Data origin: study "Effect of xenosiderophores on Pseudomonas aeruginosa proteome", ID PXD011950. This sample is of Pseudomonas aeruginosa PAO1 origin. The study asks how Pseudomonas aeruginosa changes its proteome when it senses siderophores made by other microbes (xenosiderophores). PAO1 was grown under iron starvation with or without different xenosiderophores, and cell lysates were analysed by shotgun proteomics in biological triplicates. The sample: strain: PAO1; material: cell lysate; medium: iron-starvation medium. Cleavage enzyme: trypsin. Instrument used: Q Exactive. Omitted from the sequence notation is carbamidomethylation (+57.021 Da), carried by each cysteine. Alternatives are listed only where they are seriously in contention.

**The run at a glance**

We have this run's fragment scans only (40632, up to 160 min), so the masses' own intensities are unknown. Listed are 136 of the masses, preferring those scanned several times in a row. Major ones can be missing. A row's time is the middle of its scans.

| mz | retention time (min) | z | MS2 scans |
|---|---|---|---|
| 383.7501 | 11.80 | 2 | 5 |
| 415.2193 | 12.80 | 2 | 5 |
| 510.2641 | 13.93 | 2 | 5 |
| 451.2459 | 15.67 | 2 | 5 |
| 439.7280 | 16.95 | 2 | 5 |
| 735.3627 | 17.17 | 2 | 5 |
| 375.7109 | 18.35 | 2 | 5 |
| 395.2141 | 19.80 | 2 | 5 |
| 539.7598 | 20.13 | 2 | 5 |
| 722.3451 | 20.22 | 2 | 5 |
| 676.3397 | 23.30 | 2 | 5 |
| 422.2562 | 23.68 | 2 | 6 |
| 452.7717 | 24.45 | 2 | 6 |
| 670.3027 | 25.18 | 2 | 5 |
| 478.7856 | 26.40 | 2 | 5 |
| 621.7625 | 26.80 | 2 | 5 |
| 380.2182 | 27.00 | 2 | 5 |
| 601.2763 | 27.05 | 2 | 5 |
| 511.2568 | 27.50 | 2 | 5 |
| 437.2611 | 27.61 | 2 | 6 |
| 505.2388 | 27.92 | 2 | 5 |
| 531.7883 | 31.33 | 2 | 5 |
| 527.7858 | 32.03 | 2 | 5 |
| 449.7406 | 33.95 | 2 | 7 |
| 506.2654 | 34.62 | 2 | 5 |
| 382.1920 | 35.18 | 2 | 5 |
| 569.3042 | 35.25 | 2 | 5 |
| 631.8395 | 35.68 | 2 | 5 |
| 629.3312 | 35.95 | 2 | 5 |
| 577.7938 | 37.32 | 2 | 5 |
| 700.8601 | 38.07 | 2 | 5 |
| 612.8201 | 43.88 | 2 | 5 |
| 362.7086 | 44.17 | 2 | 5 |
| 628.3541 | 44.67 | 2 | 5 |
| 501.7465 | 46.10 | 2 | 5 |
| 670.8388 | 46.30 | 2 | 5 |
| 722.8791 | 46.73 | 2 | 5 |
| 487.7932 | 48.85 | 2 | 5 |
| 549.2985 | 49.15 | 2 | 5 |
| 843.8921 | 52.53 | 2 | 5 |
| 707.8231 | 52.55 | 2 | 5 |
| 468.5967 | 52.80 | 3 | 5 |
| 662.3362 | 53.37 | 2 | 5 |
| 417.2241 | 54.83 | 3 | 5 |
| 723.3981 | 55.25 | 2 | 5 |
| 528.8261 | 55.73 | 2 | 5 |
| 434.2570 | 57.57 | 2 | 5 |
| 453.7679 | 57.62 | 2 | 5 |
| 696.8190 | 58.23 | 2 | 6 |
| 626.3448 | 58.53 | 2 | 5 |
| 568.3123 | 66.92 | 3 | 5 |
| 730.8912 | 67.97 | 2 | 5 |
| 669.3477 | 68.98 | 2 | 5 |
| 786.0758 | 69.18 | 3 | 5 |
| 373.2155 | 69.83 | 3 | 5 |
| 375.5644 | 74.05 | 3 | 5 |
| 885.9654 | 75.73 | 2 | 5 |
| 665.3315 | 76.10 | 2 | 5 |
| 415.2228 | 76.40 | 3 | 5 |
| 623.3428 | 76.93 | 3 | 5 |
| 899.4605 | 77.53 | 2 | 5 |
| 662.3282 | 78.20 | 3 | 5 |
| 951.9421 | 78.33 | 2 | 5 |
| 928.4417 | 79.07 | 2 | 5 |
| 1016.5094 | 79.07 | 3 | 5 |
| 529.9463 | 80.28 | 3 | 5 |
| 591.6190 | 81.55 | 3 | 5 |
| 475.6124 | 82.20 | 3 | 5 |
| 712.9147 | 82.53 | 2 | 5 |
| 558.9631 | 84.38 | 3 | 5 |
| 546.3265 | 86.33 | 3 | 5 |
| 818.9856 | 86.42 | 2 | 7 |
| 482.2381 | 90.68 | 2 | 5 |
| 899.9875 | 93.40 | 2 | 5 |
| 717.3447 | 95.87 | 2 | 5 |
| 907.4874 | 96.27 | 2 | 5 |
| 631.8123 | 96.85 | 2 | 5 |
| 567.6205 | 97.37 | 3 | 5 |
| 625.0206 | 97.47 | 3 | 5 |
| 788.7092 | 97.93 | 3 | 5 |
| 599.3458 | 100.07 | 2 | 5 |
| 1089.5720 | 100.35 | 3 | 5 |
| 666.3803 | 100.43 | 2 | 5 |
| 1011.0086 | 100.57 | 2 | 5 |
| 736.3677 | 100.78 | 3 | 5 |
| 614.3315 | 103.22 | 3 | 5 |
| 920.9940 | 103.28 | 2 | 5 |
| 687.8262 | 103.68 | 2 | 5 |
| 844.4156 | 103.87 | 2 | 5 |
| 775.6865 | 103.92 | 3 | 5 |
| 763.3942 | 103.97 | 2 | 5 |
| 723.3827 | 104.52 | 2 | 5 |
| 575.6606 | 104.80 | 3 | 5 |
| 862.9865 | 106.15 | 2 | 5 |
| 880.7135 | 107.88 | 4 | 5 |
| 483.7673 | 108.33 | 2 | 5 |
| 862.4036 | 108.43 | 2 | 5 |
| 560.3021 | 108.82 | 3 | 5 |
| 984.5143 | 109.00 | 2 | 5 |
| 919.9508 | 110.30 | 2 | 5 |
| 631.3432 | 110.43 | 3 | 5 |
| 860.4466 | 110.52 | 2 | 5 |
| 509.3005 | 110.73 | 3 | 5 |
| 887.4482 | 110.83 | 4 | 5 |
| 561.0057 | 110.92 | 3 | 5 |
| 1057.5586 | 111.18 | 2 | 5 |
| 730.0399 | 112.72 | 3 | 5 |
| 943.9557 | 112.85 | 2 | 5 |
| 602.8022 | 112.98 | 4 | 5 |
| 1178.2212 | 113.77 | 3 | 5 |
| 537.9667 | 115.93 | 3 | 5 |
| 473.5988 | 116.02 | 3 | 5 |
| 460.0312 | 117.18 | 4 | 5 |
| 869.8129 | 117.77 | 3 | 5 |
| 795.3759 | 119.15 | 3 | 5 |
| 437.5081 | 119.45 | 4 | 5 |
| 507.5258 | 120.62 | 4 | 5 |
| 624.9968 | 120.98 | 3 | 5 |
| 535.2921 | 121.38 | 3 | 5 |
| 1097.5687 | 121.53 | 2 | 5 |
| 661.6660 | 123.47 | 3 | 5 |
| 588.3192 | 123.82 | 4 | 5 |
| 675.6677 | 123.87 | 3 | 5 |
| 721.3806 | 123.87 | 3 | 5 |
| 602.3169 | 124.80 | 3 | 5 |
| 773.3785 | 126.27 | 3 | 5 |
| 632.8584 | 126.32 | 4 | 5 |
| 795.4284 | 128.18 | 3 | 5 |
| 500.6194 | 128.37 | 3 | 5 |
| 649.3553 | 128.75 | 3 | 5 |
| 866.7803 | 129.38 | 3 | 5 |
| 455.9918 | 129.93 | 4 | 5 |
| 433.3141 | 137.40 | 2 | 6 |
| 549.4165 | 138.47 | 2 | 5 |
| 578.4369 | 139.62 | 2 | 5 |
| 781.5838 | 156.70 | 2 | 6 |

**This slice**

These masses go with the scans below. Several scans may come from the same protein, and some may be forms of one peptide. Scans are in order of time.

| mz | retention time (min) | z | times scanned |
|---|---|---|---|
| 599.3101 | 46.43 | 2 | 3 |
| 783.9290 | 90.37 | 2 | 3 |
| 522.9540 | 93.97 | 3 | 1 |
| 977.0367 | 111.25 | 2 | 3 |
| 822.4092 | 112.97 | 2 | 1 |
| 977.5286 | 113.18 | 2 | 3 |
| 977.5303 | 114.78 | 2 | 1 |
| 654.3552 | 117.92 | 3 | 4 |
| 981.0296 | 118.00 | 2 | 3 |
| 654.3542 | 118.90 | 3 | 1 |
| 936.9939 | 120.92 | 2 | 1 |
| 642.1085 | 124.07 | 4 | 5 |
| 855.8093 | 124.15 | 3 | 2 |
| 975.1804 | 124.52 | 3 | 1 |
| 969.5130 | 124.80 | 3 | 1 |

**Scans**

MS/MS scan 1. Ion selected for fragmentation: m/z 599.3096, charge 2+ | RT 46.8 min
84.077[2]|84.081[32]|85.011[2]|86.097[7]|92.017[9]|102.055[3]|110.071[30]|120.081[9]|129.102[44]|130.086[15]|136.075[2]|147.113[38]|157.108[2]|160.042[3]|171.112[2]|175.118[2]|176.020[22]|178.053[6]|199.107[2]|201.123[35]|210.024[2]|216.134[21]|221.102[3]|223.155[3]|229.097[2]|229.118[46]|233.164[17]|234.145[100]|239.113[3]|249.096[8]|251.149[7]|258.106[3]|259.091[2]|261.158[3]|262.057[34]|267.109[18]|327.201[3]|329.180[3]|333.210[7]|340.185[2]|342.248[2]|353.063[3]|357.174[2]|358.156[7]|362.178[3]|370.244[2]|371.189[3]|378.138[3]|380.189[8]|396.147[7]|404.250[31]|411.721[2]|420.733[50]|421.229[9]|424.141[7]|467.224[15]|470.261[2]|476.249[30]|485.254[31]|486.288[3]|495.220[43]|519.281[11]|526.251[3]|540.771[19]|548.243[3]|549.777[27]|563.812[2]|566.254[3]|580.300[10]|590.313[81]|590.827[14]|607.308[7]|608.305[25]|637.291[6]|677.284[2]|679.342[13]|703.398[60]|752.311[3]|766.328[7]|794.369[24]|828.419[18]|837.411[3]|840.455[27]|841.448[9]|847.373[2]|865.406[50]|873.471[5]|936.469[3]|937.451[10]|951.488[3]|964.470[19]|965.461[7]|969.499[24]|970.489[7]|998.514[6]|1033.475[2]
Peaks accounted for: 147.113 y1 | 234.145 y2 | 333.210 y3 | 404.250 y4 | 519.281 y5 | 590.313 y6 | 703.398 y7 | 840.455 y8 | 420.733 y8++ | 969.499 y9 | 485.254 y9++ | 549.777 y10++ | 229.118 b2 | 358.156 b3 | 495.220 b4 | 608.305 b5 | 679.342 b6 | 794.369 b7 | 865.406 b8 | 964.470 b9 | 526.251 b10++ | 129.102 y1-H2O | 130.086 y1-NH3 | 216.134 y2-H2O | 411.721 y8-H2O++ | 951.488 y9-H2O | 476.249 y9-H2O++ | 540.771 y10-H2O++ | 201.123 a2 | 467.224 a4 | 837.411 a8 | 171.112 internal-AV | 223.155 internal-HI-CO | 239.113 internal-EH-CO | 249.096 internal-EH-H2O | 251.149 internal-HI | 258.106 internal-ADA | 259.091 internal-EE | 267.109 internal-EH | 357.174 internal-ADAV | 84.081 immonium K-NH3 | 86.097 immonium L/I | 102.055 immonium E | 110.071 immonium H
Best hit: VEEHIADAVSK
Estimated confidence: secure
Protein: Glutarate-semialdehyde dehydrogenase (davD, Q9I6M5)

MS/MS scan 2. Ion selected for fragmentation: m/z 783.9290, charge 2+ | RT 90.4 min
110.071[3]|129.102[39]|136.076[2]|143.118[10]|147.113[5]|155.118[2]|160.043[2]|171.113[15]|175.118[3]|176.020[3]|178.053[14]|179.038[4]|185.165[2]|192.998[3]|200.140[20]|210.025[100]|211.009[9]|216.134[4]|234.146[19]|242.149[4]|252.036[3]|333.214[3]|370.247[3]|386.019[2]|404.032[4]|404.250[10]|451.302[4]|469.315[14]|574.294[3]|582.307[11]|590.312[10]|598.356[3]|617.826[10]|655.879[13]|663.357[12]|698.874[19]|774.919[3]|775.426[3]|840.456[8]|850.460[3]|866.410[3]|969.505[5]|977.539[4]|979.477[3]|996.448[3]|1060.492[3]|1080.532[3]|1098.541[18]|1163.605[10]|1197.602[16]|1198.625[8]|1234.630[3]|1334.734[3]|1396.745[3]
Compared with scan 1, the neutral mass is about 369.24 Da heavier. Shared peaks include that scan's y1, y2, y3, y4, y6, y8 and y9. Moved by the same mass: scan 1's b2 to 598.356 (b6 here), b5 to 977.539 (b9 here), b7 to 1163.605 (b11 here), b8 to 1234.630 (b12 here).
Peaks accounted for: 147.113 y1 | 234.146 y2 | 333.214 y3 | 404.250 y4 | 590.312 y6 | 840.456 y8 | 969.505 y9 | 1098.541 y10 | 1197.602 y11 | 663.357 y12++ | 1396.745 y13 | 698.874 y13++ | 171.113 b2 | 242.149 b3 | 370.247 b4 | 469.315 b5 | 598.356 b6 | 977.539 b9 | 1163.605 b11 | 582.307 b11++ | 1234.630 b12 | 617.826 b12++ | 129.102 y1-H2O | 216.134 y2-H2O | 1080.532 y10-H2O | 451.302 b5-H2O | 143.118 a2 | 774.919 precursor-H2O++ | 200.140 internal-AK | 110.071 immonium H | 775.426 precursor-H2O++ iso1
Best hit: AVAKVEEHIADAVSK
Estimated confidence: secure
Protein: Glutarate-semialdehyde dehydrogenase (davD, Q9I6M5)

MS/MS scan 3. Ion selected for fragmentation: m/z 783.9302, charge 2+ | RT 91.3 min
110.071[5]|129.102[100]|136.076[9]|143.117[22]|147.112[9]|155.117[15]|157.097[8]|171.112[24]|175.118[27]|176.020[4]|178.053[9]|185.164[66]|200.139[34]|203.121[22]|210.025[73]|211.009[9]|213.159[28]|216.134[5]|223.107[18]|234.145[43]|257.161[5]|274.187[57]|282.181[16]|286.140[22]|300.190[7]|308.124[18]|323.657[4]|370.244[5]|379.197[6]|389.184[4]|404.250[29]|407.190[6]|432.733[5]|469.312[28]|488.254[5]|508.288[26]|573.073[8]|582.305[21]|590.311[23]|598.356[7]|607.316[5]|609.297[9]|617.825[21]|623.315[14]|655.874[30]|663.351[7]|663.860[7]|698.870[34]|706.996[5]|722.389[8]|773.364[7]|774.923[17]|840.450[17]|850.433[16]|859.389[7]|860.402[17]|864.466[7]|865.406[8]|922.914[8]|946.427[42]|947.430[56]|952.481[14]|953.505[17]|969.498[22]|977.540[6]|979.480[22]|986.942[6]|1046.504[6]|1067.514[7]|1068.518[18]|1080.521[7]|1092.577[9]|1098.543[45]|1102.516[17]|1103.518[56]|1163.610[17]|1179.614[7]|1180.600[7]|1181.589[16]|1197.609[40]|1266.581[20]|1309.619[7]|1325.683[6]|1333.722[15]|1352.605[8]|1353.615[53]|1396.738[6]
Same precursor as scan 2. The peaks in common include that scan's y6, y8, y9, y10, y11, y12++, y13 and y13++.
Peaks accounted for: 147.112 y1 | 234.145 y2 | 404.250 y4 | 590.311 y6 | 840.450 y8 | 969.498 y9 | 1098.543 y10 | 1197.609 y11 | 663.351 y12++ | 1396.738 y13 | 698.870 y13++ | 171.112 b2 | 370.244 b4 | 469.312 b5 | 598.356 b6 | 864.466 b8 | 432.733 b8++ | 977.540 b9 | 1163.610 b11 | 582.305 b11++ | 617.825 b12++ | 1333.722 b13 | 129.102 y1-H2O | 216.134 y2-H2O | 952.481 y9-NH3 | 1080.521 y10-H2O | 143.117 a2 | 774.923 precursor-H2O++ | 286.140 internal-DAV | 110.071 immonium H
Best hit: AVAKVEEHIADAVSK
Estimated confidence: secure
Protein: Glutarate-semialdehyde dehydrogenase (davD, Q9I6M5)
Another precursor seems to contribute: VISYGVSSYGYDVR/2 at m/z 782.89, with 175.118 y1 | 213.159 b2 | 274.187 y2 | 300.190 b3 | 609.297 y5 | 859.389 y7 | 946.427 y8 | 1102.516 y10 | 1352.605 y12

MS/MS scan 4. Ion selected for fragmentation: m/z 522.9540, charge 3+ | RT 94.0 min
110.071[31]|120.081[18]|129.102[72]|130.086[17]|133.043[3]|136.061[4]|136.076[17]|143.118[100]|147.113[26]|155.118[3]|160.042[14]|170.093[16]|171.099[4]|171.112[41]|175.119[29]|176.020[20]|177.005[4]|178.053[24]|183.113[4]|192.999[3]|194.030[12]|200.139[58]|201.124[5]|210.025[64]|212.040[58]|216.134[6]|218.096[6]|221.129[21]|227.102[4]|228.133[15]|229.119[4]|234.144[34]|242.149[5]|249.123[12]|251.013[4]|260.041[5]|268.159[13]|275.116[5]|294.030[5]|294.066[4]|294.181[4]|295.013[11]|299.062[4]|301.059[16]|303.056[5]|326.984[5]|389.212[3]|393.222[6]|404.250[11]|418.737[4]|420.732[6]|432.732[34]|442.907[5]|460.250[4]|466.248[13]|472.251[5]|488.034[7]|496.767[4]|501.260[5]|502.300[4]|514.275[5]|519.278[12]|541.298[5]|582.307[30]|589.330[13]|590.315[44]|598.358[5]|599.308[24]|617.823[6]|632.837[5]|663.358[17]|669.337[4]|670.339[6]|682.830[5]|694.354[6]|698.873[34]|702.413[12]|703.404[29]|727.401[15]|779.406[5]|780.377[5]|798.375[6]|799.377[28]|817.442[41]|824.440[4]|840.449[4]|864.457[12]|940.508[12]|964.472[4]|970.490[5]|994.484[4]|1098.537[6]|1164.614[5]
The same neutral mass as scan 2, in a different charge state, but 4 min later. Shared peaks include that scan's y1, y2, y4, y6, y8, y10, y12++ and y13++.
Peaks accounted for: 147.113 y1 | 234.144 y2 | 404.250 y4 | 519.278 y5 | 590.315 y6 | 703.404 y7 | 840.449 y8 | 420.732 y8++ | 1098.537 y10 | 599.308 y11++ | 663.358 y12++ | 698.873 y13++ | 171.112 b2 | 242.149 b3 | 598.358 b6 | 727.401 b7 | 864.457 b8 | 432.732 b8++ | 582.307 b11++ | 617.823 b12++ | 129.102 y1-H2O | 130.086 y1-NH3 | 216.134 y2-H2O | 501.260 y5-H2O | 143.118 a2 | 200.139 internal-AK | 201.124 internal-VE-CO | 229.119 internal-VE | 110.071 immonium H
Best hit: AVAKVEEHIADAVSK
Estimated confidence: secure
Protein: Glutarate-semialdehyde dehydrogenase (davD, Q9I6M5)

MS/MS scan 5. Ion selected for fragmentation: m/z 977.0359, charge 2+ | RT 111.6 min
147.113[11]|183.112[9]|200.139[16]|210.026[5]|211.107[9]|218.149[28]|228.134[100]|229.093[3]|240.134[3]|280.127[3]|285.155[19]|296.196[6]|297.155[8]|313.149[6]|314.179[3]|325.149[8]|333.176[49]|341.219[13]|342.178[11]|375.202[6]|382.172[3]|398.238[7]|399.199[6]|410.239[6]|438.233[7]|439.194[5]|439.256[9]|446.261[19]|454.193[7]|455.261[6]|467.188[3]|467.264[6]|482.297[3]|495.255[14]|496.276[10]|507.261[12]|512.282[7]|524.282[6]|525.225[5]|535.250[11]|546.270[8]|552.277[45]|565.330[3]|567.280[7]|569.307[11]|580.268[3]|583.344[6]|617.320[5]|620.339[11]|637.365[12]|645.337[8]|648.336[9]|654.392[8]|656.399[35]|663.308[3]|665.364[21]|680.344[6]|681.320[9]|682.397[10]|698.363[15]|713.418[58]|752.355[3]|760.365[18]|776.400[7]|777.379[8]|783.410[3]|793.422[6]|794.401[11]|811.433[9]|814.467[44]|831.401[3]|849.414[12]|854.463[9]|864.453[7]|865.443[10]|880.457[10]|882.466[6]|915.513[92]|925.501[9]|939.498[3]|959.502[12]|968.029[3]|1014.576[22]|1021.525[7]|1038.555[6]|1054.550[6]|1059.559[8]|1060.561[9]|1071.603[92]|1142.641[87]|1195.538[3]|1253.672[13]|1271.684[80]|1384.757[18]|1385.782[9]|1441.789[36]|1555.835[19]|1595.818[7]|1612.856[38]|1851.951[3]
Peaks accounted for: 147.113 y1 | 218.149 y2 | 333.176 y3 | 446.261 y4 | 656.399 y6 | 713.418 y7 | 814.467 y8 | 915.513 y9 | 1014.576 y10 | 1071.603 y11 | 1142.641 y12 | 1271.684 y13 | 1384.757 y14 | 1441.789 y15 | 1555.835 y16 | 1612.856 y17 | 228.134 b2 | 341.219 b3 | 398.238 b4 | 512.282 b5 | 569.307 b6 | 811.433 b8 | 882.466 b9 | 939.498 b10 | 1038.555 b11 | 1253.672 y13-H2O | 1595.818 y17-NH3 | 854.463 y18-H2O++ | 211.107 b2-NH3 | 495.255 b5-NH3 | 552.277 b6-NH3 | 665.364 b7-NH3 | 793.422 b8-H2O | 794.401 b8-NH3 | 864.453 b9-H2O | 865.443 b9-NH3 | 1021.525 b11-NH3 | 200.139 a2 | 968.029 precursor-H2O++ | 229.093 internal-GNG | 285.155 internal-NIG | 342.178 internal-IGNG | 399.199 internal-NIGN | 439.256 internal-PLID
Best hit: LNIGNGLEAGVTTGPLIDAK
Estimated confidence: secure
Protein: Glutarate-semialdehyde dehydrogenase (davD, Q9I6M5)

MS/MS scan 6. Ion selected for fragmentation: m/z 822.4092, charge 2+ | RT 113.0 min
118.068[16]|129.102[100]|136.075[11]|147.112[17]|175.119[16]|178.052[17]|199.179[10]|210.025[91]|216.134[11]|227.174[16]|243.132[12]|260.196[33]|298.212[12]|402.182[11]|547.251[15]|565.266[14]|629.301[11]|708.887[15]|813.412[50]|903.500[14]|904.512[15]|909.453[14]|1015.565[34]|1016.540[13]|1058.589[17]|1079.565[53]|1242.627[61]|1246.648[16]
Peaks accounted for: 147.112 y1 | 260.196 y2 | 909.453 y7 | 1079.565 y9 | 1242.627 y10 | 565.266 b5 | 129.102 y1-H2O | 547.251 b5-H2O | 813.412 precursor-H2O++ | 136.075 immonium Y
Best hit: EGSKYGIEDYLEIK
Estimated confidence: probable
Protein: Glutarate-semialdehyde dehydrogenase (davD, Q9I6M5)

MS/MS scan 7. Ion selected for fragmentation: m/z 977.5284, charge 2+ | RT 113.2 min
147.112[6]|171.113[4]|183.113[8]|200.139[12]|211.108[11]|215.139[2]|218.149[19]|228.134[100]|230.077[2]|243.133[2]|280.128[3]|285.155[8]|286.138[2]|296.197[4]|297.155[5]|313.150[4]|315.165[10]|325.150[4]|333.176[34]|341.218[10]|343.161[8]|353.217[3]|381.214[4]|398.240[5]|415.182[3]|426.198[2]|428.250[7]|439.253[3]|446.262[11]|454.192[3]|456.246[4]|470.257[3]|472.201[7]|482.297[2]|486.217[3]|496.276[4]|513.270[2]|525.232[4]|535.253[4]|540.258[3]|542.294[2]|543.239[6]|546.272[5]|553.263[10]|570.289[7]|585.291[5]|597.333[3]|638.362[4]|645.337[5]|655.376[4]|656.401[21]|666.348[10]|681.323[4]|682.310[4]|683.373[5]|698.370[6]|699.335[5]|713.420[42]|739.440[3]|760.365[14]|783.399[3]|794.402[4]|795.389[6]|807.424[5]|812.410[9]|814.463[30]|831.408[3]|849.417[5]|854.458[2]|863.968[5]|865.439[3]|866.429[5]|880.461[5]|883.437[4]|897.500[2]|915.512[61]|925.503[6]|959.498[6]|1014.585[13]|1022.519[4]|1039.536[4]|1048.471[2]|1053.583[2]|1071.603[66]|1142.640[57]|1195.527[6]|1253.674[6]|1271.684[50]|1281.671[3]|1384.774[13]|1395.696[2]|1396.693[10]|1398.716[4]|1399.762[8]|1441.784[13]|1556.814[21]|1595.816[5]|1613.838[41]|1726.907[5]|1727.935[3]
Relative to scan 5, the neutral mass is about 0.99 Da heavier. The peaks in common include that scan's y8, y9, y10, y11, y12, y13, y14 and y15. Moved by the same mass: that scan's b5 to 513.270, b6 to 570.289, b8 to 812.410, b11 to 1039.536, y16 to 1556.814.
Peaks accounted for: 147.112 y1 | 218.149 y2 | 333.176 y3 | 446.262 y4 | 656.401 y6 | 713.420 y7 | 814.463 y8 | 915.512 y9 | 1014.585 y10 | 1071.603 y11 | 1142.640 y12 | 1271.684 y13 | 1384.774 y14 | 1441.784 y15 | 1556.814 y16 | 1613.838 y17 | 807.424 y17++ | 1726.907 y18 | 863.968 y18++ | 228.134 b2 | 341.218 b3 | 398.240 b4 | 513.270 b5 | 570.289 b6 | 683.373 b7 | 812.410 b8 | 1039.536 b11 | 1395.696 b15 | 315.165 y3-H2O | 428.250 y4-H2O | 897.500 y9-H2O | 1053.583 y11-H2O | 1253.674 y13-H2O | 1595.816 y17-H2O | 211.108 b2-NH3 | 381.214 b4-NH3 | 553.263 b6-NH3 | 666.348 b7-NH3 | 794.402 b8-H2O | 795.389 b8-NH3 | 865.439 b9-H2O | 866.429 b9-NH3 | 1022.519 b11-NH3 | 200.139 a2 | 542.294 a6 | 655.376 a7 | 171.113 internal-IG | 215.139 internal-LE-CO | 230.077 internal-GN[Deamidated]G | 243.133 internal-LE | 285.155 internal-NIG | 286.138 internal-IGN[Deamidated] | 343.161 internal-IGN[Deamidated]G | 415.182 internal-N[Deamidated]GLE | 439.253 internal-PLID
Best hit: LNIGN[Deamidated]GLEAGVTTGPLIDAK
Estimated confidence: secure
Protein: Glutarate-semialdehyde dehydrogenase (davD, Q9I6M5)

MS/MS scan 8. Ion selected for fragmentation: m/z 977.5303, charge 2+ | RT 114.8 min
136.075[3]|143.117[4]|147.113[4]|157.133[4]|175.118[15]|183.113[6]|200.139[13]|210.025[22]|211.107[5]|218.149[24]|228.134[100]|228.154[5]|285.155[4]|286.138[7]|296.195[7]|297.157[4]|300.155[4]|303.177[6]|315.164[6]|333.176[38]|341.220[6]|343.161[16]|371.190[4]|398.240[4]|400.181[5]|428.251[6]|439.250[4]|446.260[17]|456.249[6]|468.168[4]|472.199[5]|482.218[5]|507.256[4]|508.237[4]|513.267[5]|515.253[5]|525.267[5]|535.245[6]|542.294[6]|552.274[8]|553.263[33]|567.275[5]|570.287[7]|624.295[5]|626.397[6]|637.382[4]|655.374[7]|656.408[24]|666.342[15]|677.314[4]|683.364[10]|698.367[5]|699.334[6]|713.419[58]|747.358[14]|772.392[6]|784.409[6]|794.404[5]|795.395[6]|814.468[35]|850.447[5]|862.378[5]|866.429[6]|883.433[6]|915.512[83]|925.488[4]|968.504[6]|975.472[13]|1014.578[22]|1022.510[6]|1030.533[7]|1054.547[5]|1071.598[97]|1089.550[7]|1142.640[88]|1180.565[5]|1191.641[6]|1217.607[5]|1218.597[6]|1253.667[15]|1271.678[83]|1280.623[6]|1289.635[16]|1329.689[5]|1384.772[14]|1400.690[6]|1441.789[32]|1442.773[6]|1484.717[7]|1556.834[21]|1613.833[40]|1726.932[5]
The same precursor as scan 7, but 2 min later. The peaks in common include that scan's y11, y12, y13, y14, y15, y16, y17 and y18.
Peaks accounted for: 147.113 y1 | 218.149 y2 | 333.176 y3 | 446.260 y4 | 656.408 y6 | 713.419 y7 | 814.468 y8 | 915.512 y9 | 1014.578 y10 | 1071.598 y11 | 1142.640 y12 | 1271.678 y13 | 1384.772 y14 | 1441.789 y15 | 1556.834 y16 | 1613.833 y17 | 1726.932 y18 | 228.134 b2 | 341.220 b3 | 398.240 b4 | 513.267 b5 | 570.287 b6 | 683.364 b7 | 315.164 y3-H2O | 428.251 y4-H2O | 1253.667 y13-H2O | 211.107 b2-NH3 | 552.274 b6-H2O | 553.263 b6-NH3 | 666.342 b7-NH3 | 794.404 b8-H2O | 795.395 b8-NH3 | 866.429 b9-NH3 | 1022.510 b11-NH3 | 1280.623 b14-H2O | 200.139 a2 | 542.294 a6 | 655.374 a7 | 968.504 precursor-H2O++ | 285.155 internal-NIG | 286.138 internal-IGN[Deamidated] | 300.155 internal-GLE | 343.161 internal-IGN[Deamidated]G | 371.190 internal-GLEA | 400.181 internal-NIGN[Deamidated]
Best hit: LNIGN[Deamidated]GLEAGVTTGPLIDAK
Estimated confidence: secure
Protein: Glutarate-semialdehyde dehydrogenase (davD, Q9I6M5)

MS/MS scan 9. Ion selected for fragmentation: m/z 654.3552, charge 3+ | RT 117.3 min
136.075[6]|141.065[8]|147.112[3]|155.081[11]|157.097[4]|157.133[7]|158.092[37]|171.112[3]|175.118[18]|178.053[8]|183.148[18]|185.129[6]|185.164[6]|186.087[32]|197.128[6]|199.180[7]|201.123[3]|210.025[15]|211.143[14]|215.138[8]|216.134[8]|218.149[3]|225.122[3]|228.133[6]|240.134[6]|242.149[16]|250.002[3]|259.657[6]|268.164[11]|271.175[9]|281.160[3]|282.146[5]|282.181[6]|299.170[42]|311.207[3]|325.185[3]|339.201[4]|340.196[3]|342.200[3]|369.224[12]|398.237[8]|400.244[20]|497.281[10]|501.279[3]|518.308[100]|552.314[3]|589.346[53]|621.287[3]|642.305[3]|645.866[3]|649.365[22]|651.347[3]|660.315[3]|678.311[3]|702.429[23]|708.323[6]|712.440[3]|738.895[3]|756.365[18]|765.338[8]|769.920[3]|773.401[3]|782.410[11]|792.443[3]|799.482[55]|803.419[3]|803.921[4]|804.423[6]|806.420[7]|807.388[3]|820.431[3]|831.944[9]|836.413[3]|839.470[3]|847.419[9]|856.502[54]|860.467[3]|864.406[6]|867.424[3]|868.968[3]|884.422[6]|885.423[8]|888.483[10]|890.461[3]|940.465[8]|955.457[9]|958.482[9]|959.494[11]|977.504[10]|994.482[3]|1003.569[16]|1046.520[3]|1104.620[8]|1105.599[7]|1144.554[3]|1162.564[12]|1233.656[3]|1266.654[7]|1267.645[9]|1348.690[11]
Peaks accounted for: 175.118 y1 | 518.308 y4 | 259.657 y4++ | 589.346 y5 | 702.429 y6 | 799.482 y7 | 400.244 y7++ | 856.502 y8 | 1003.569 y9 | 1104.620 y10 | 1233.656 y11 | 1348.690 y12 | 738.895 y13++ | 782.410 y14++ | 831.944 y15++ | 888.483 y16++ | 186.087 b2 | 299.170 b3 | 398.237 b4 | 958.482 b9 | 1162.564 b11 | 820.431 b16++ | 501.279 y4-NH3 | 839.470 y8-NH3 | 773.401 y14-H2O++ | 281.160 b3-H2O | 282.146 b3-NH3 | 940.465 b9-H2O | 1144.554 b11-H2O | 158.092 a2 | 271.175 a3 | 155.081 internal-GP | 157.133 internal-AL-CO | 183.148 internal-PL-CO | 185.129 internal-AL | 197.128 internal-PV | 211.143 internal-PL | 216.134 internal-SK | 268.164 internal-GPL | 282.181 internal-PLA | 339.201 internal-GPLA
Best hit: NALVSKDETFGPLAPVFR
Estimated confidence: secure
Protein: Glutarate-semialdehyde dehydrogenase (davD, Q9I6M5)

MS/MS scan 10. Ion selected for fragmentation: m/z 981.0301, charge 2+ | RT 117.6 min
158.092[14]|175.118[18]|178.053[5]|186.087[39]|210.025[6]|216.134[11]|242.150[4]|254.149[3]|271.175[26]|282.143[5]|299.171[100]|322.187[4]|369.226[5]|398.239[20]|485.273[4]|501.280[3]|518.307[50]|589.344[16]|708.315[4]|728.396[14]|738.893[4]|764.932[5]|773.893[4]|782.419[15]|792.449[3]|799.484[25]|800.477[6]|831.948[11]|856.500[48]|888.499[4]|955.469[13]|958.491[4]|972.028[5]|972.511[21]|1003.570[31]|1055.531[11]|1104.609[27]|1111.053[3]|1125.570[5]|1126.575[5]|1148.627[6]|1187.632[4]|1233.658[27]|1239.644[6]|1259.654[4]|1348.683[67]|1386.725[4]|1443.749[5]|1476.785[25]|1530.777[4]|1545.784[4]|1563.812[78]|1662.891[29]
The same neutral mass as scan 9, in a different charge state and at about the same time. Shared peaks include scan 9's y9, y10, y11, y12, y13++, y14++, y15++ and y16++.
Peaks accounted for: 175.118 y1 | 322.187 y2 | 518.307 y4 | 589.344 y5 | 799.484 y7 | 856.500 y8 | 1003.570 y9 | 1104.609 y10 | 1233.658 y11 | 1348.683 y12 | 1476.785 y13 | 738.893 y13++ | 1563.812 y14 | 782.419 y14++ | 1662.891 y15 | 831.948 y15++ | 888.499 y16++ | 186.087 b2 | 299.171 b3 | 398.239 b4 | 485.273 b5 | 728.396 b7 | 958.491 b9 | 1443.749 b14 | 501.280 y4-NH3 | 1545.784 y14-H2O | 773.893 y14-NH3++ | 282.143 b3-NH3 | 158.092 a2 | 271.175 a3 | 972.028 precursor-H2O++ | 972.511 precursor-NH3++ | 216.134 internal-SK
Best hit: NALVSKDETFGPLAPVFR
Estimated confidence: secure
Protein: Glutarate-semialdehyde dehydrogenase (davD, Q9I6M5)

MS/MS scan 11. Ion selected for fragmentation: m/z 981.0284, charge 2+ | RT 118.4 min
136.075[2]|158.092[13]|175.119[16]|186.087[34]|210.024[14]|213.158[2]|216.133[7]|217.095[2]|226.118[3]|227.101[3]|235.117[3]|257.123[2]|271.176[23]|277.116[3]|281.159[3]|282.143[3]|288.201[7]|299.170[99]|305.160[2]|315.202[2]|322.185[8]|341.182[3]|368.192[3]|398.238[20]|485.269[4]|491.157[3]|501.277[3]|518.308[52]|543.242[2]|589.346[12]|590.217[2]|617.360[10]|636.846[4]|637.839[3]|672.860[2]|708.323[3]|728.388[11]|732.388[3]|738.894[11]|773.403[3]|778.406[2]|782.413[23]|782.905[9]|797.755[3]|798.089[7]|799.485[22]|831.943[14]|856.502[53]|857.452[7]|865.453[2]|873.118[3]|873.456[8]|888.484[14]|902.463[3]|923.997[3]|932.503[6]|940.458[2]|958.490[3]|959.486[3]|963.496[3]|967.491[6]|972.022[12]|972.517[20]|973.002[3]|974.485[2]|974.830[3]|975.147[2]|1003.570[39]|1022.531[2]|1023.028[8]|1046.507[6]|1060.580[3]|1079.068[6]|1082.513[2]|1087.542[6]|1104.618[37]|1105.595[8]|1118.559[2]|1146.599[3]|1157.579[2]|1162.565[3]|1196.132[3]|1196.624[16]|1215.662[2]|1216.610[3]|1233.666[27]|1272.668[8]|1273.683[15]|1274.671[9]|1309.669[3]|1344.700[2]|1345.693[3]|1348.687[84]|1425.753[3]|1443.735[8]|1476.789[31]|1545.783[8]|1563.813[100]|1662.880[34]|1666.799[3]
The same neutral mass as scan 9, at another charge. Recurring here: scan 9's y9, y10, y11, y12, y13++, y14++, y15++ and y16++.
Peaks accounted for: 175.119 y1 | 322.185 y2 | 518.308 y4 | 589.346 y5 | 799.485 y7 | 856.502 y8 | 1003.570 y9 | 1104.618 y10 | 1233.666 y11 | 1348.687 y12 | 1476.789 y13 | 738.894 y13++ | 1563.813 y14 | 782.413 y14++ | 1662.880 y15 | 831.943 y15++ | 888.484 y16++ | 923.997 y17++ | 186.087 b2 | 299.170 b3 | 398.238 b4 | 485.269 b5 | 728.388 b7 | 958.490 b9 | 1162.565 b11 | 1443.735 b14 | 305.160 y2-NH3 | 501.277 y4-NH3 | 1215.662 y11-H2O | 1545.783 y14-H2O | 773.403 y14-H2O++ | 281.159 b3-H2O | 282.143 b3-NH3 | 940.458 b9-H2O | 1087.542 b10-H2O | 1425.753 b14-H2O | 158.092 a2 | 271.176 a3 | 972.022 precursor-H2O++ | 972.517 precursor-NH3++ | 213.158 internal-LV | 216.133 internal-SK | 315.202 internal-VSK
Best hit: NALVSKDETFGPLAPVFR
Estimated confidence: secure
Protein: Glutarate-semialdehyde dehydrogenase (davD, Q9I6M5)
Another precursor seems to contribute: FSSPEPHLLLSEQEAPDKTVDSLELR/3 at m/z 979.83, with 288.201 y2 | 617.360 y5 | 732.388 y6 | 932.503 y8 | 1272.668 y11

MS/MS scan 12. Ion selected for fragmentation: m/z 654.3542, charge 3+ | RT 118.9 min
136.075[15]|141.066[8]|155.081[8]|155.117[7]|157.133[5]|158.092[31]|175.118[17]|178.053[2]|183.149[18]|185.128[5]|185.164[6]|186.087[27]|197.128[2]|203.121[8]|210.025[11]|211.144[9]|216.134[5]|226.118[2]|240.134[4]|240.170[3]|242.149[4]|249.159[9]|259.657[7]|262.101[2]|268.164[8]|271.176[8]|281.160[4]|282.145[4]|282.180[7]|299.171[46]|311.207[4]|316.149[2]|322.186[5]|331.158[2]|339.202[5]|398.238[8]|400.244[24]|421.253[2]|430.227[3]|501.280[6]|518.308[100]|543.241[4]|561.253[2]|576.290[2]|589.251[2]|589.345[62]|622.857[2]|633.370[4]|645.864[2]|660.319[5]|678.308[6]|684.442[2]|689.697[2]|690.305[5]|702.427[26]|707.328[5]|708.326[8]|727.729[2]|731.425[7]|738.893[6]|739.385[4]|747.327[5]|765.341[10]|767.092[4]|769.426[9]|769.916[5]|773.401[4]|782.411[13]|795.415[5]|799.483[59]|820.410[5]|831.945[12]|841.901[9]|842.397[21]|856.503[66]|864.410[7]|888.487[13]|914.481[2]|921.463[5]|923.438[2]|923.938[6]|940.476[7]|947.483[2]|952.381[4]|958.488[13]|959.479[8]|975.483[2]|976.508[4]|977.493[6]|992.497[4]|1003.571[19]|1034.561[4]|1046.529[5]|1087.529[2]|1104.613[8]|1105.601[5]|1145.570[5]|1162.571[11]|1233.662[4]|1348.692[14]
Same neutral mass as scan 11, at another charge. Shared peaks include scan 11's y9, y10, y11, y12, y13++, y14++, y15++ and y16++.
Peaks accounted for: 175.118 y1 | 322.186 y2 | 421.253 y3 | 518.308 y4 | 259.657 y4++ | 589.345 y5 | 702.427 y6 | 799.483 y7 | 400.244 y7++ | 856.503 y8 | 1003.571 y9 | 1104.613 y10 | 1233.662 y11 | 1348.692 y12 | 738.893 y13++ | 782.411 y14++ | 831.945 y15++ | 888.487 y16++ | 186.087 b2 | 299.171 b3 | 398.238 b4 | 958.488 b9 | 1162.571 b11 | 501.280 y4-NH3 | 773.401 y14-H2O++ | 281.160 b3-H2O | 282.145 b3-NH3 | 940.476 b9-H2O | 1087.529 b10-H2O | 158.092 a2 | 271.176 a3 | 155.081 internal-GP | 157.133 internal-AL-CO | 183.149 internal-PL-CO | 185.128 internal-AL | 197.128 internal-PV | 211.144 internal-PL | 216.134 internal-SK | 268.164 internal-GPL | 282.180 internal-PLA | 331.158 internal-SKD | 339.202 internal-GPLA | 430.227 internal-VSKD
Best hit: NALVSKDETFGPLAPVFR
Estimated confidence: secure
Protein: Glutarate-semialdehyde dehydrogenase (davD, Q9I6M5)

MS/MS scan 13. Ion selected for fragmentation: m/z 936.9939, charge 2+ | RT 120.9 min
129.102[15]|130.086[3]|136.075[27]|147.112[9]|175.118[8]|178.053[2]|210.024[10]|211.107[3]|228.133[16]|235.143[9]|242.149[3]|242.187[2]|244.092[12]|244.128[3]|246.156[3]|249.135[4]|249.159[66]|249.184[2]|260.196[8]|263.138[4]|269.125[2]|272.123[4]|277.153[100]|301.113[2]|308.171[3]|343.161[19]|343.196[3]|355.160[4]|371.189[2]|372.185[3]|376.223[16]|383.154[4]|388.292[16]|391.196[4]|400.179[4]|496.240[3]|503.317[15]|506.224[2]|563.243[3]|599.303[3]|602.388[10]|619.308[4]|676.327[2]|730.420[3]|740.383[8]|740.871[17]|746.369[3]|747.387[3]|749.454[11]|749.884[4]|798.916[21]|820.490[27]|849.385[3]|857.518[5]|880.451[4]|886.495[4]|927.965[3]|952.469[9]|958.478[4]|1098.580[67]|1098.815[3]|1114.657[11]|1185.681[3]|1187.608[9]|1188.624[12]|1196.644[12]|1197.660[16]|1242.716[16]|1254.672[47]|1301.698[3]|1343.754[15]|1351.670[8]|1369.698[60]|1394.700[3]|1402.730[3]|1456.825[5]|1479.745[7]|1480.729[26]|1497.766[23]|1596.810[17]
Peaks accounted for: 147.112 y1 | 260.196 y2 | 388.292 y3 | 503.317 y4 | 602.388 y5 | 749.454 y6 | 820.490 y7 | 1098.580 y9 | 1197.660 y10 | 1254.672 y11 | 1369.698 y12 | 1497.766 y13 | 1596.810 y14 | 798.916 y14++ | 880.451 y15++ | 277.153 b2 | 376.223 b3 | 619.308 b5 | 676.327 b6 | 129.102 y1-H2O | 130.086 y1-NH3 | 242.187 y2-H2O | 1351.670 y12-H2O | 1479.745 y13-H2O | 1480.729 y13-NH3 | 740.383 y13-H2O++ | 740.871 y13-NH3++ | 249.159 a2 | 228.133 internal-VQ | 235.143 internal-YV-CO | 244.092 internal-QD | 244.128 internal-DK | 263.138 internal-YV | 272.123 internal-DGV | 301.113 internal-QDG | 343.161 internal-VQD | 343.196 internal-VDK | 391.196 internal-YVQ | 400.179 internal-VQDG | 506.224 internal-YVQD | 136.075 immonium Y
Best hit: LYVQDGVYDAFVDKLK
Estimated confidence: secure
Protein: Glutarate-semialdehyde dehydrogenase (davD, Q9I6M5)

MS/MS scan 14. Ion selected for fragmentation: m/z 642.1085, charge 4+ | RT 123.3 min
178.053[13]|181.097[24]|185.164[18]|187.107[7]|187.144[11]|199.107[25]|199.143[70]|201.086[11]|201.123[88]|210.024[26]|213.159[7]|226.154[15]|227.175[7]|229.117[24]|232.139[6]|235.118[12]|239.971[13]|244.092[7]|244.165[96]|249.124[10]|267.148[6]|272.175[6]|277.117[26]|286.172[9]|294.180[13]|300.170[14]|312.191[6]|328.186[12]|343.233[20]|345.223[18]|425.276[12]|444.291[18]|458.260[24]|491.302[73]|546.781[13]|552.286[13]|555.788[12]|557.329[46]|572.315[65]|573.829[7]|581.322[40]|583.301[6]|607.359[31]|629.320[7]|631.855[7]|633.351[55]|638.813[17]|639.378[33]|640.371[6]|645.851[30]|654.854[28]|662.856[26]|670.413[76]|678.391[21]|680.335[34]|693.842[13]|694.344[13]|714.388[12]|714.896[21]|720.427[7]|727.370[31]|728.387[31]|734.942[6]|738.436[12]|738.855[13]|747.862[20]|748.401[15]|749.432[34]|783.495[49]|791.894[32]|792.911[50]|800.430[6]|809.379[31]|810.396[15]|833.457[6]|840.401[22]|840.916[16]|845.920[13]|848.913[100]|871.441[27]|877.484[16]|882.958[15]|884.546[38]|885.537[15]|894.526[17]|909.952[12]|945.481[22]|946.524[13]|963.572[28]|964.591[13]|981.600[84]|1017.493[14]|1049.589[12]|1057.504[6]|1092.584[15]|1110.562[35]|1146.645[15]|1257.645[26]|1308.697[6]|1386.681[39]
Peaks accounted for: 244.165 y2 | 343.233 y3 | 458.260 y4 | 557.329 y5 | 670.413 y6 | 783.495 y7 | 884.546 y8 | 981.600 y9 | 491.302 y9++ | 199.143 b2 | 286.172 b3 | 833.457 b9 | 581.322 b13++ | 1308.697 b14 | 654.854 b14++ | 728.387 b15++ | 792.911 b16++ | 226.154 y2-H2O | 607.359 b7-H2O | 572.315 b13-H2O++ | 645.851 b14-H2O++ | 882.958 b18-H2O++ | 294.180 internal-PTI-H2O | 312.191 internal-PTI | 328.186 internal-LVD | 425.276 internal-PTIL
Best hit: VVSGGKPHALGGTFFEPTILVDVPK
Estimated confidence: secure
Protein: Glutarate-semialdehyde dehydrogenase (davD, Q9I6M5)

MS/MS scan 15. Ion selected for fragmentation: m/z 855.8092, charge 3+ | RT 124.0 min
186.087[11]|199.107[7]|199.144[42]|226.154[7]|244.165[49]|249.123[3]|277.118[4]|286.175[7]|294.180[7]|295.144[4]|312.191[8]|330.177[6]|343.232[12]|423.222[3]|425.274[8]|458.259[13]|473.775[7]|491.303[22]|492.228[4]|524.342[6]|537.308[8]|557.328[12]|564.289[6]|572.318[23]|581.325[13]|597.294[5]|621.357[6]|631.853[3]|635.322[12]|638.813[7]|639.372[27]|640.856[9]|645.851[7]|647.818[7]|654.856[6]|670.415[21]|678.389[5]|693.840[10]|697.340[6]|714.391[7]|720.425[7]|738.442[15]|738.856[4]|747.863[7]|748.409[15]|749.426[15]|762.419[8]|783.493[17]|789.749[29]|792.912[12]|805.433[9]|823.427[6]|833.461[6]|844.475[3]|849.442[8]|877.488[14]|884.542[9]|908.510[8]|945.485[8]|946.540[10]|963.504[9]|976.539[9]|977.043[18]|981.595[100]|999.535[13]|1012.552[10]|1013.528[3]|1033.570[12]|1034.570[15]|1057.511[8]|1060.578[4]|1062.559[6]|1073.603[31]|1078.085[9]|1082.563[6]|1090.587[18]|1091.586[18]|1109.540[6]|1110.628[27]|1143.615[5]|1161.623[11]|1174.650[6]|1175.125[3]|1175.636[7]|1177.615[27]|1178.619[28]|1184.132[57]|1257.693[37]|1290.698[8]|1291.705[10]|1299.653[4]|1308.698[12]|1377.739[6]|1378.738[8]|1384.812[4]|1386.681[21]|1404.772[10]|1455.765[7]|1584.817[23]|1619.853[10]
Same neutral mass as scan 14, in a different charge state. Shared peaks include that scan's y3, y4, y5, y6, y7, y8, y9 and y9++.
Peaks accounted for: 244.165 y2 | 343.232 y3 | 458.259 y4 | 557.328 y5 | 670.415 y6 | 783.493 y7 | 884.542 y8 | 981.595 y9 | 491.303 y9++ | 1110.628 y10 | 1257.693 y11 | 1404.772 y12 | 1619.853 y15 | 1184.132 y23++ | 199.144 b2 | 286.175 b3 | 762.419 b8 | 833.461 b9 | 946.540 b10 | 473.775 b10++ | 1060.578 b12 | 1161.623 b13 | 581.325 b13++ | 1308.698 b14 | 654.856 b14++ | 1455.765 b15 | 1584.817 b16 | 792.912 b16++ | 226.154 y2-H2O | 1175.125 y23-H2O++ | 1175.636 y23-NH3++ | 1143.615 b13-H2O | 572.318 b13-H2O++ | 1290.698 b14-H2O | 645.851 b14-H2O++ | 199.107 internal-PT | 249.123 internal-TF | 277.118 internal-FE | 294.180 internal-PTI-H2O | 295.144 internal-FF | 312.191 internal-PTI | 330.177 internal-SGGK | 425.274 internal-PTIL | 524.342 internal-PTILV | 639.372 internal-PTILVD | 1291.705 b14-H2O iso1
Best hit: VVSGGKPHALGGTFFEPTILVDVPK
Estimated confidence: secure
Protein: Glutarate-semialdehyde dehydrogenase (davD, Q9I6M5)
Another precursor seems to contribute: AEPDMAHQRFPLTPVQAAYVLGR/3 at m/z 856.44, with 678.389 y6 | 749.426 y7 | 877.488 y8 | 1073.603 y10 | 1174.650 y11

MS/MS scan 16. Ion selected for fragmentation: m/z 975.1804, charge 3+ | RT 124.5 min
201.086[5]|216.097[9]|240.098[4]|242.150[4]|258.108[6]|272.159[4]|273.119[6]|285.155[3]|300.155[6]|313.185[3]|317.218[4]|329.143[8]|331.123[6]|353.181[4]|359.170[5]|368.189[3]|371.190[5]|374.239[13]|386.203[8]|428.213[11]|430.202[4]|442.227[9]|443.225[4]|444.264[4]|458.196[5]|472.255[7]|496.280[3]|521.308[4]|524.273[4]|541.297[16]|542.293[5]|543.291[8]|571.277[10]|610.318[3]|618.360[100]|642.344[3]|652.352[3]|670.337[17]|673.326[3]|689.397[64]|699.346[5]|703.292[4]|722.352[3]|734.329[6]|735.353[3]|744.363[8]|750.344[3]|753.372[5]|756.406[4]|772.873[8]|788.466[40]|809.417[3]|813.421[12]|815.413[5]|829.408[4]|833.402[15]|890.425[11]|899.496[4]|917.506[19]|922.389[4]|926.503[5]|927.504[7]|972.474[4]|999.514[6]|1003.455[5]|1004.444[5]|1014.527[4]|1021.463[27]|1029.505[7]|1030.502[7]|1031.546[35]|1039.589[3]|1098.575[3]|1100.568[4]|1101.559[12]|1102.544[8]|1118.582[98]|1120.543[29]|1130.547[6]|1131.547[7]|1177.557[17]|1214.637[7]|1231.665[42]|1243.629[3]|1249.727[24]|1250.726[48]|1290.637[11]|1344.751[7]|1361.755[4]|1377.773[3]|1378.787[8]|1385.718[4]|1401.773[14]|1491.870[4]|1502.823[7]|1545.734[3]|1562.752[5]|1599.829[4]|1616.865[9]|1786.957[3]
Peaks accounted for: 317.218 y3 | 374.239 y4 | 521.308 y5 | 618.360 y6 | 689.397 y7 | 788.466 y8 | 917.506 y9 | 1031.546 y10 | 1118.582 y11 | 1231.665 y12 | 1344.751 y13 | 1401.773 y14 | 1502.823 y15 | 1616.865 y16 | 1786.957 y18 | 300.155 b3 | 428.213 b4 | 541.297 b5 | 670.337 b6 | 833.402 b7 | 890.425 b8 | 899.496 y9-H2O | 1014.527 y10-NH3 | 1100.568 y11-H2O | 1101.559 y11-NH3 | 1214.637 y12-NH3 | 1599.829 y16-NH3 | 524.273 b5-NH3 | 272.159 a3 | 642.344 a6 | 201.086 internal-AE | 216.097 internal-NT | 240.098 internal-EQ-H2O | 242.150 internal-QL | 258.108 internal-EQ | 273.119 internal-NTG | 285.155 internal-GIN | 329.143 internal-AEQ | 331.123 internal-SNE | 353.181 internal-EQL-H2O | 359.170 internal-PFGG | 371.190 internal-EQL | 386.203 internal-GINT | 442.227 internal-AEQL | 472.255 internal-PFGGI
Best hit: VAEQLEYGM[Oxidation]VGINTGLISNEVAPFGGIK at M+1
Estimated confidence: probable
Protein: Glutarate-semialdehyde dehydrogenase (davD, Q9I6M5)

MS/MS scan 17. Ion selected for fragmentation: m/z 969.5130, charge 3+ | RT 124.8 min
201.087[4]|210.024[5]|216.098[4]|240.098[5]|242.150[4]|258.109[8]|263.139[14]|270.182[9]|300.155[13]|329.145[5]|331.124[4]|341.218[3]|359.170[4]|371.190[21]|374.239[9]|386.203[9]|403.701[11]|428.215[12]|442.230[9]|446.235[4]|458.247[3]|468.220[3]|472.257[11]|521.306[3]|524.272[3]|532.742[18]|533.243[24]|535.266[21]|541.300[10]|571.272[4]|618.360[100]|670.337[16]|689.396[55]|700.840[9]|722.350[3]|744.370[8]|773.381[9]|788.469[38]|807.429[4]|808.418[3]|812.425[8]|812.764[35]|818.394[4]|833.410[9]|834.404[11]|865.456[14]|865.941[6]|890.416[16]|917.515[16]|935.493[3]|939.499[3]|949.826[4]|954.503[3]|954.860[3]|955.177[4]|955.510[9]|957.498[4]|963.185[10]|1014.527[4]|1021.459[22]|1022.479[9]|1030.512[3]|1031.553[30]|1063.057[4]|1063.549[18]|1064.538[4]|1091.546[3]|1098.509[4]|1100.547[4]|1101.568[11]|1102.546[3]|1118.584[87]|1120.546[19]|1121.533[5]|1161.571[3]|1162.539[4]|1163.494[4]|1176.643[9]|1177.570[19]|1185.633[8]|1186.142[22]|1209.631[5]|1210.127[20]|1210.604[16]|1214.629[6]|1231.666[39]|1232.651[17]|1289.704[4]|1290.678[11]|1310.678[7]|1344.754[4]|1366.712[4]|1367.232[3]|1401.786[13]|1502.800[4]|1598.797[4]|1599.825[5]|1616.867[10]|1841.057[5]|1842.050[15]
Peaks accounted for: 374.239 y4 | 521.306 y5 | 618.360 y6 | 689.396 y7 | 788.469 y8 | 917.515 y9 | 1031.553 y10 | 1118.584 y11 | 1231.666 y12 | 1344.754 y13 | 1401.786 y14 | 1502.800 y15 | 1616.867 y16 | 300.155 b3 | 428.215 b4 | 541.300 b5 | 670.337 b6 | 833.410 b7 | 890.416 b8 | 1021.459 b9 | 1120.546 b10 | 1177.570 b11 | 1014.527 y10-NH3 | 1101.568 y11-NH3 | 1214.629 y12-NH3 | 1599.825 y16-NH3 | 524.272 b5-NH3 | 201.087 internal-AE | 216.098 internal-NT | 240.098 internal-EQ-H2O | 242.150 internal-QL | 258.109 internal-EQ | 270.182 internal-VGI | 329.145 internal-AEQ | 331.124 internal-SNE | 359.170 internal-PFGG | 371.190 internal-EQL | 386.203 internal-GINT | 442.230 internal-AEQL | 472.257 internal-PFGGI
Best hit: VAEQLEYGMVGINTGLISNEVAPFGGIK
Estimated confidence: probable
Protein: Glutarate-semialdehyde dehydrogenase (davD, Q9I6M5)

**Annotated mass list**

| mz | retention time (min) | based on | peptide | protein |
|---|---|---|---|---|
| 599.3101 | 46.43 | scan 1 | VEEHIADAVSK | davD |
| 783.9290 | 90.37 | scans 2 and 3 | AVAKVEEHIADAVSK | davD |
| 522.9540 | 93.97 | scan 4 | AVAKVEEHIADAVSK | davD |
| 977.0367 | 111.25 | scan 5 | LNIGNGLEAGVTTGPLIDAK | davD |
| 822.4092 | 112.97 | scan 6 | EGSKYGIEDYLEIK | davD |
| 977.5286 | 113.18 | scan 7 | LNIGN[Deamidated]GLEAGVTTGPLIDAK | davD |
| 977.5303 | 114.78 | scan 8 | LNIGN[Deamidated]GLEAGVTTGPLIDAK | davD |
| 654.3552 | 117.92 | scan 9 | NALVSKDETFGPLAPVFR | davD |
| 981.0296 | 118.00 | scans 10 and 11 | NALVSKDETFGPLAPVFR | davD |
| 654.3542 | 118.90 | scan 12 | NALVSKDETFGPLAPVFR | davD |
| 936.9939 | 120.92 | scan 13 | LYVQDGVYDAFVDKLK | davD |
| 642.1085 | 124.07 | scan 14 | VVSGGKPHALGGTFFEPTILVDVPK | davD |
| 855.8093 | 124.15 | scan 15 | VVSGGKPHALGGTFFEPTILVDVPK | davD |
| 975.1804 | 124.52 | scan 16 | VAEQLEYGM[Oxidation]VGINTGLISNEVAPFGGIK at M+1 | davD |
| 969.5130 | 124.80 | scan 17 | VAEQLEYGMVGINTGLISNEVAPFGGIK | davD |

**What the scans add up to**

- Scans 1, 2, 3, 4, 5, 6, 7, 8, 9, 10, 11, 12, 13, 14, 15, 16 and 17: 8 peptides of Glutarate-semialdehyde dehydrogenase (davD, Q9I6M5). These scans cover residues 295-310, 316-350, 354-396, 429-456 and 463-476 of its 483 residues.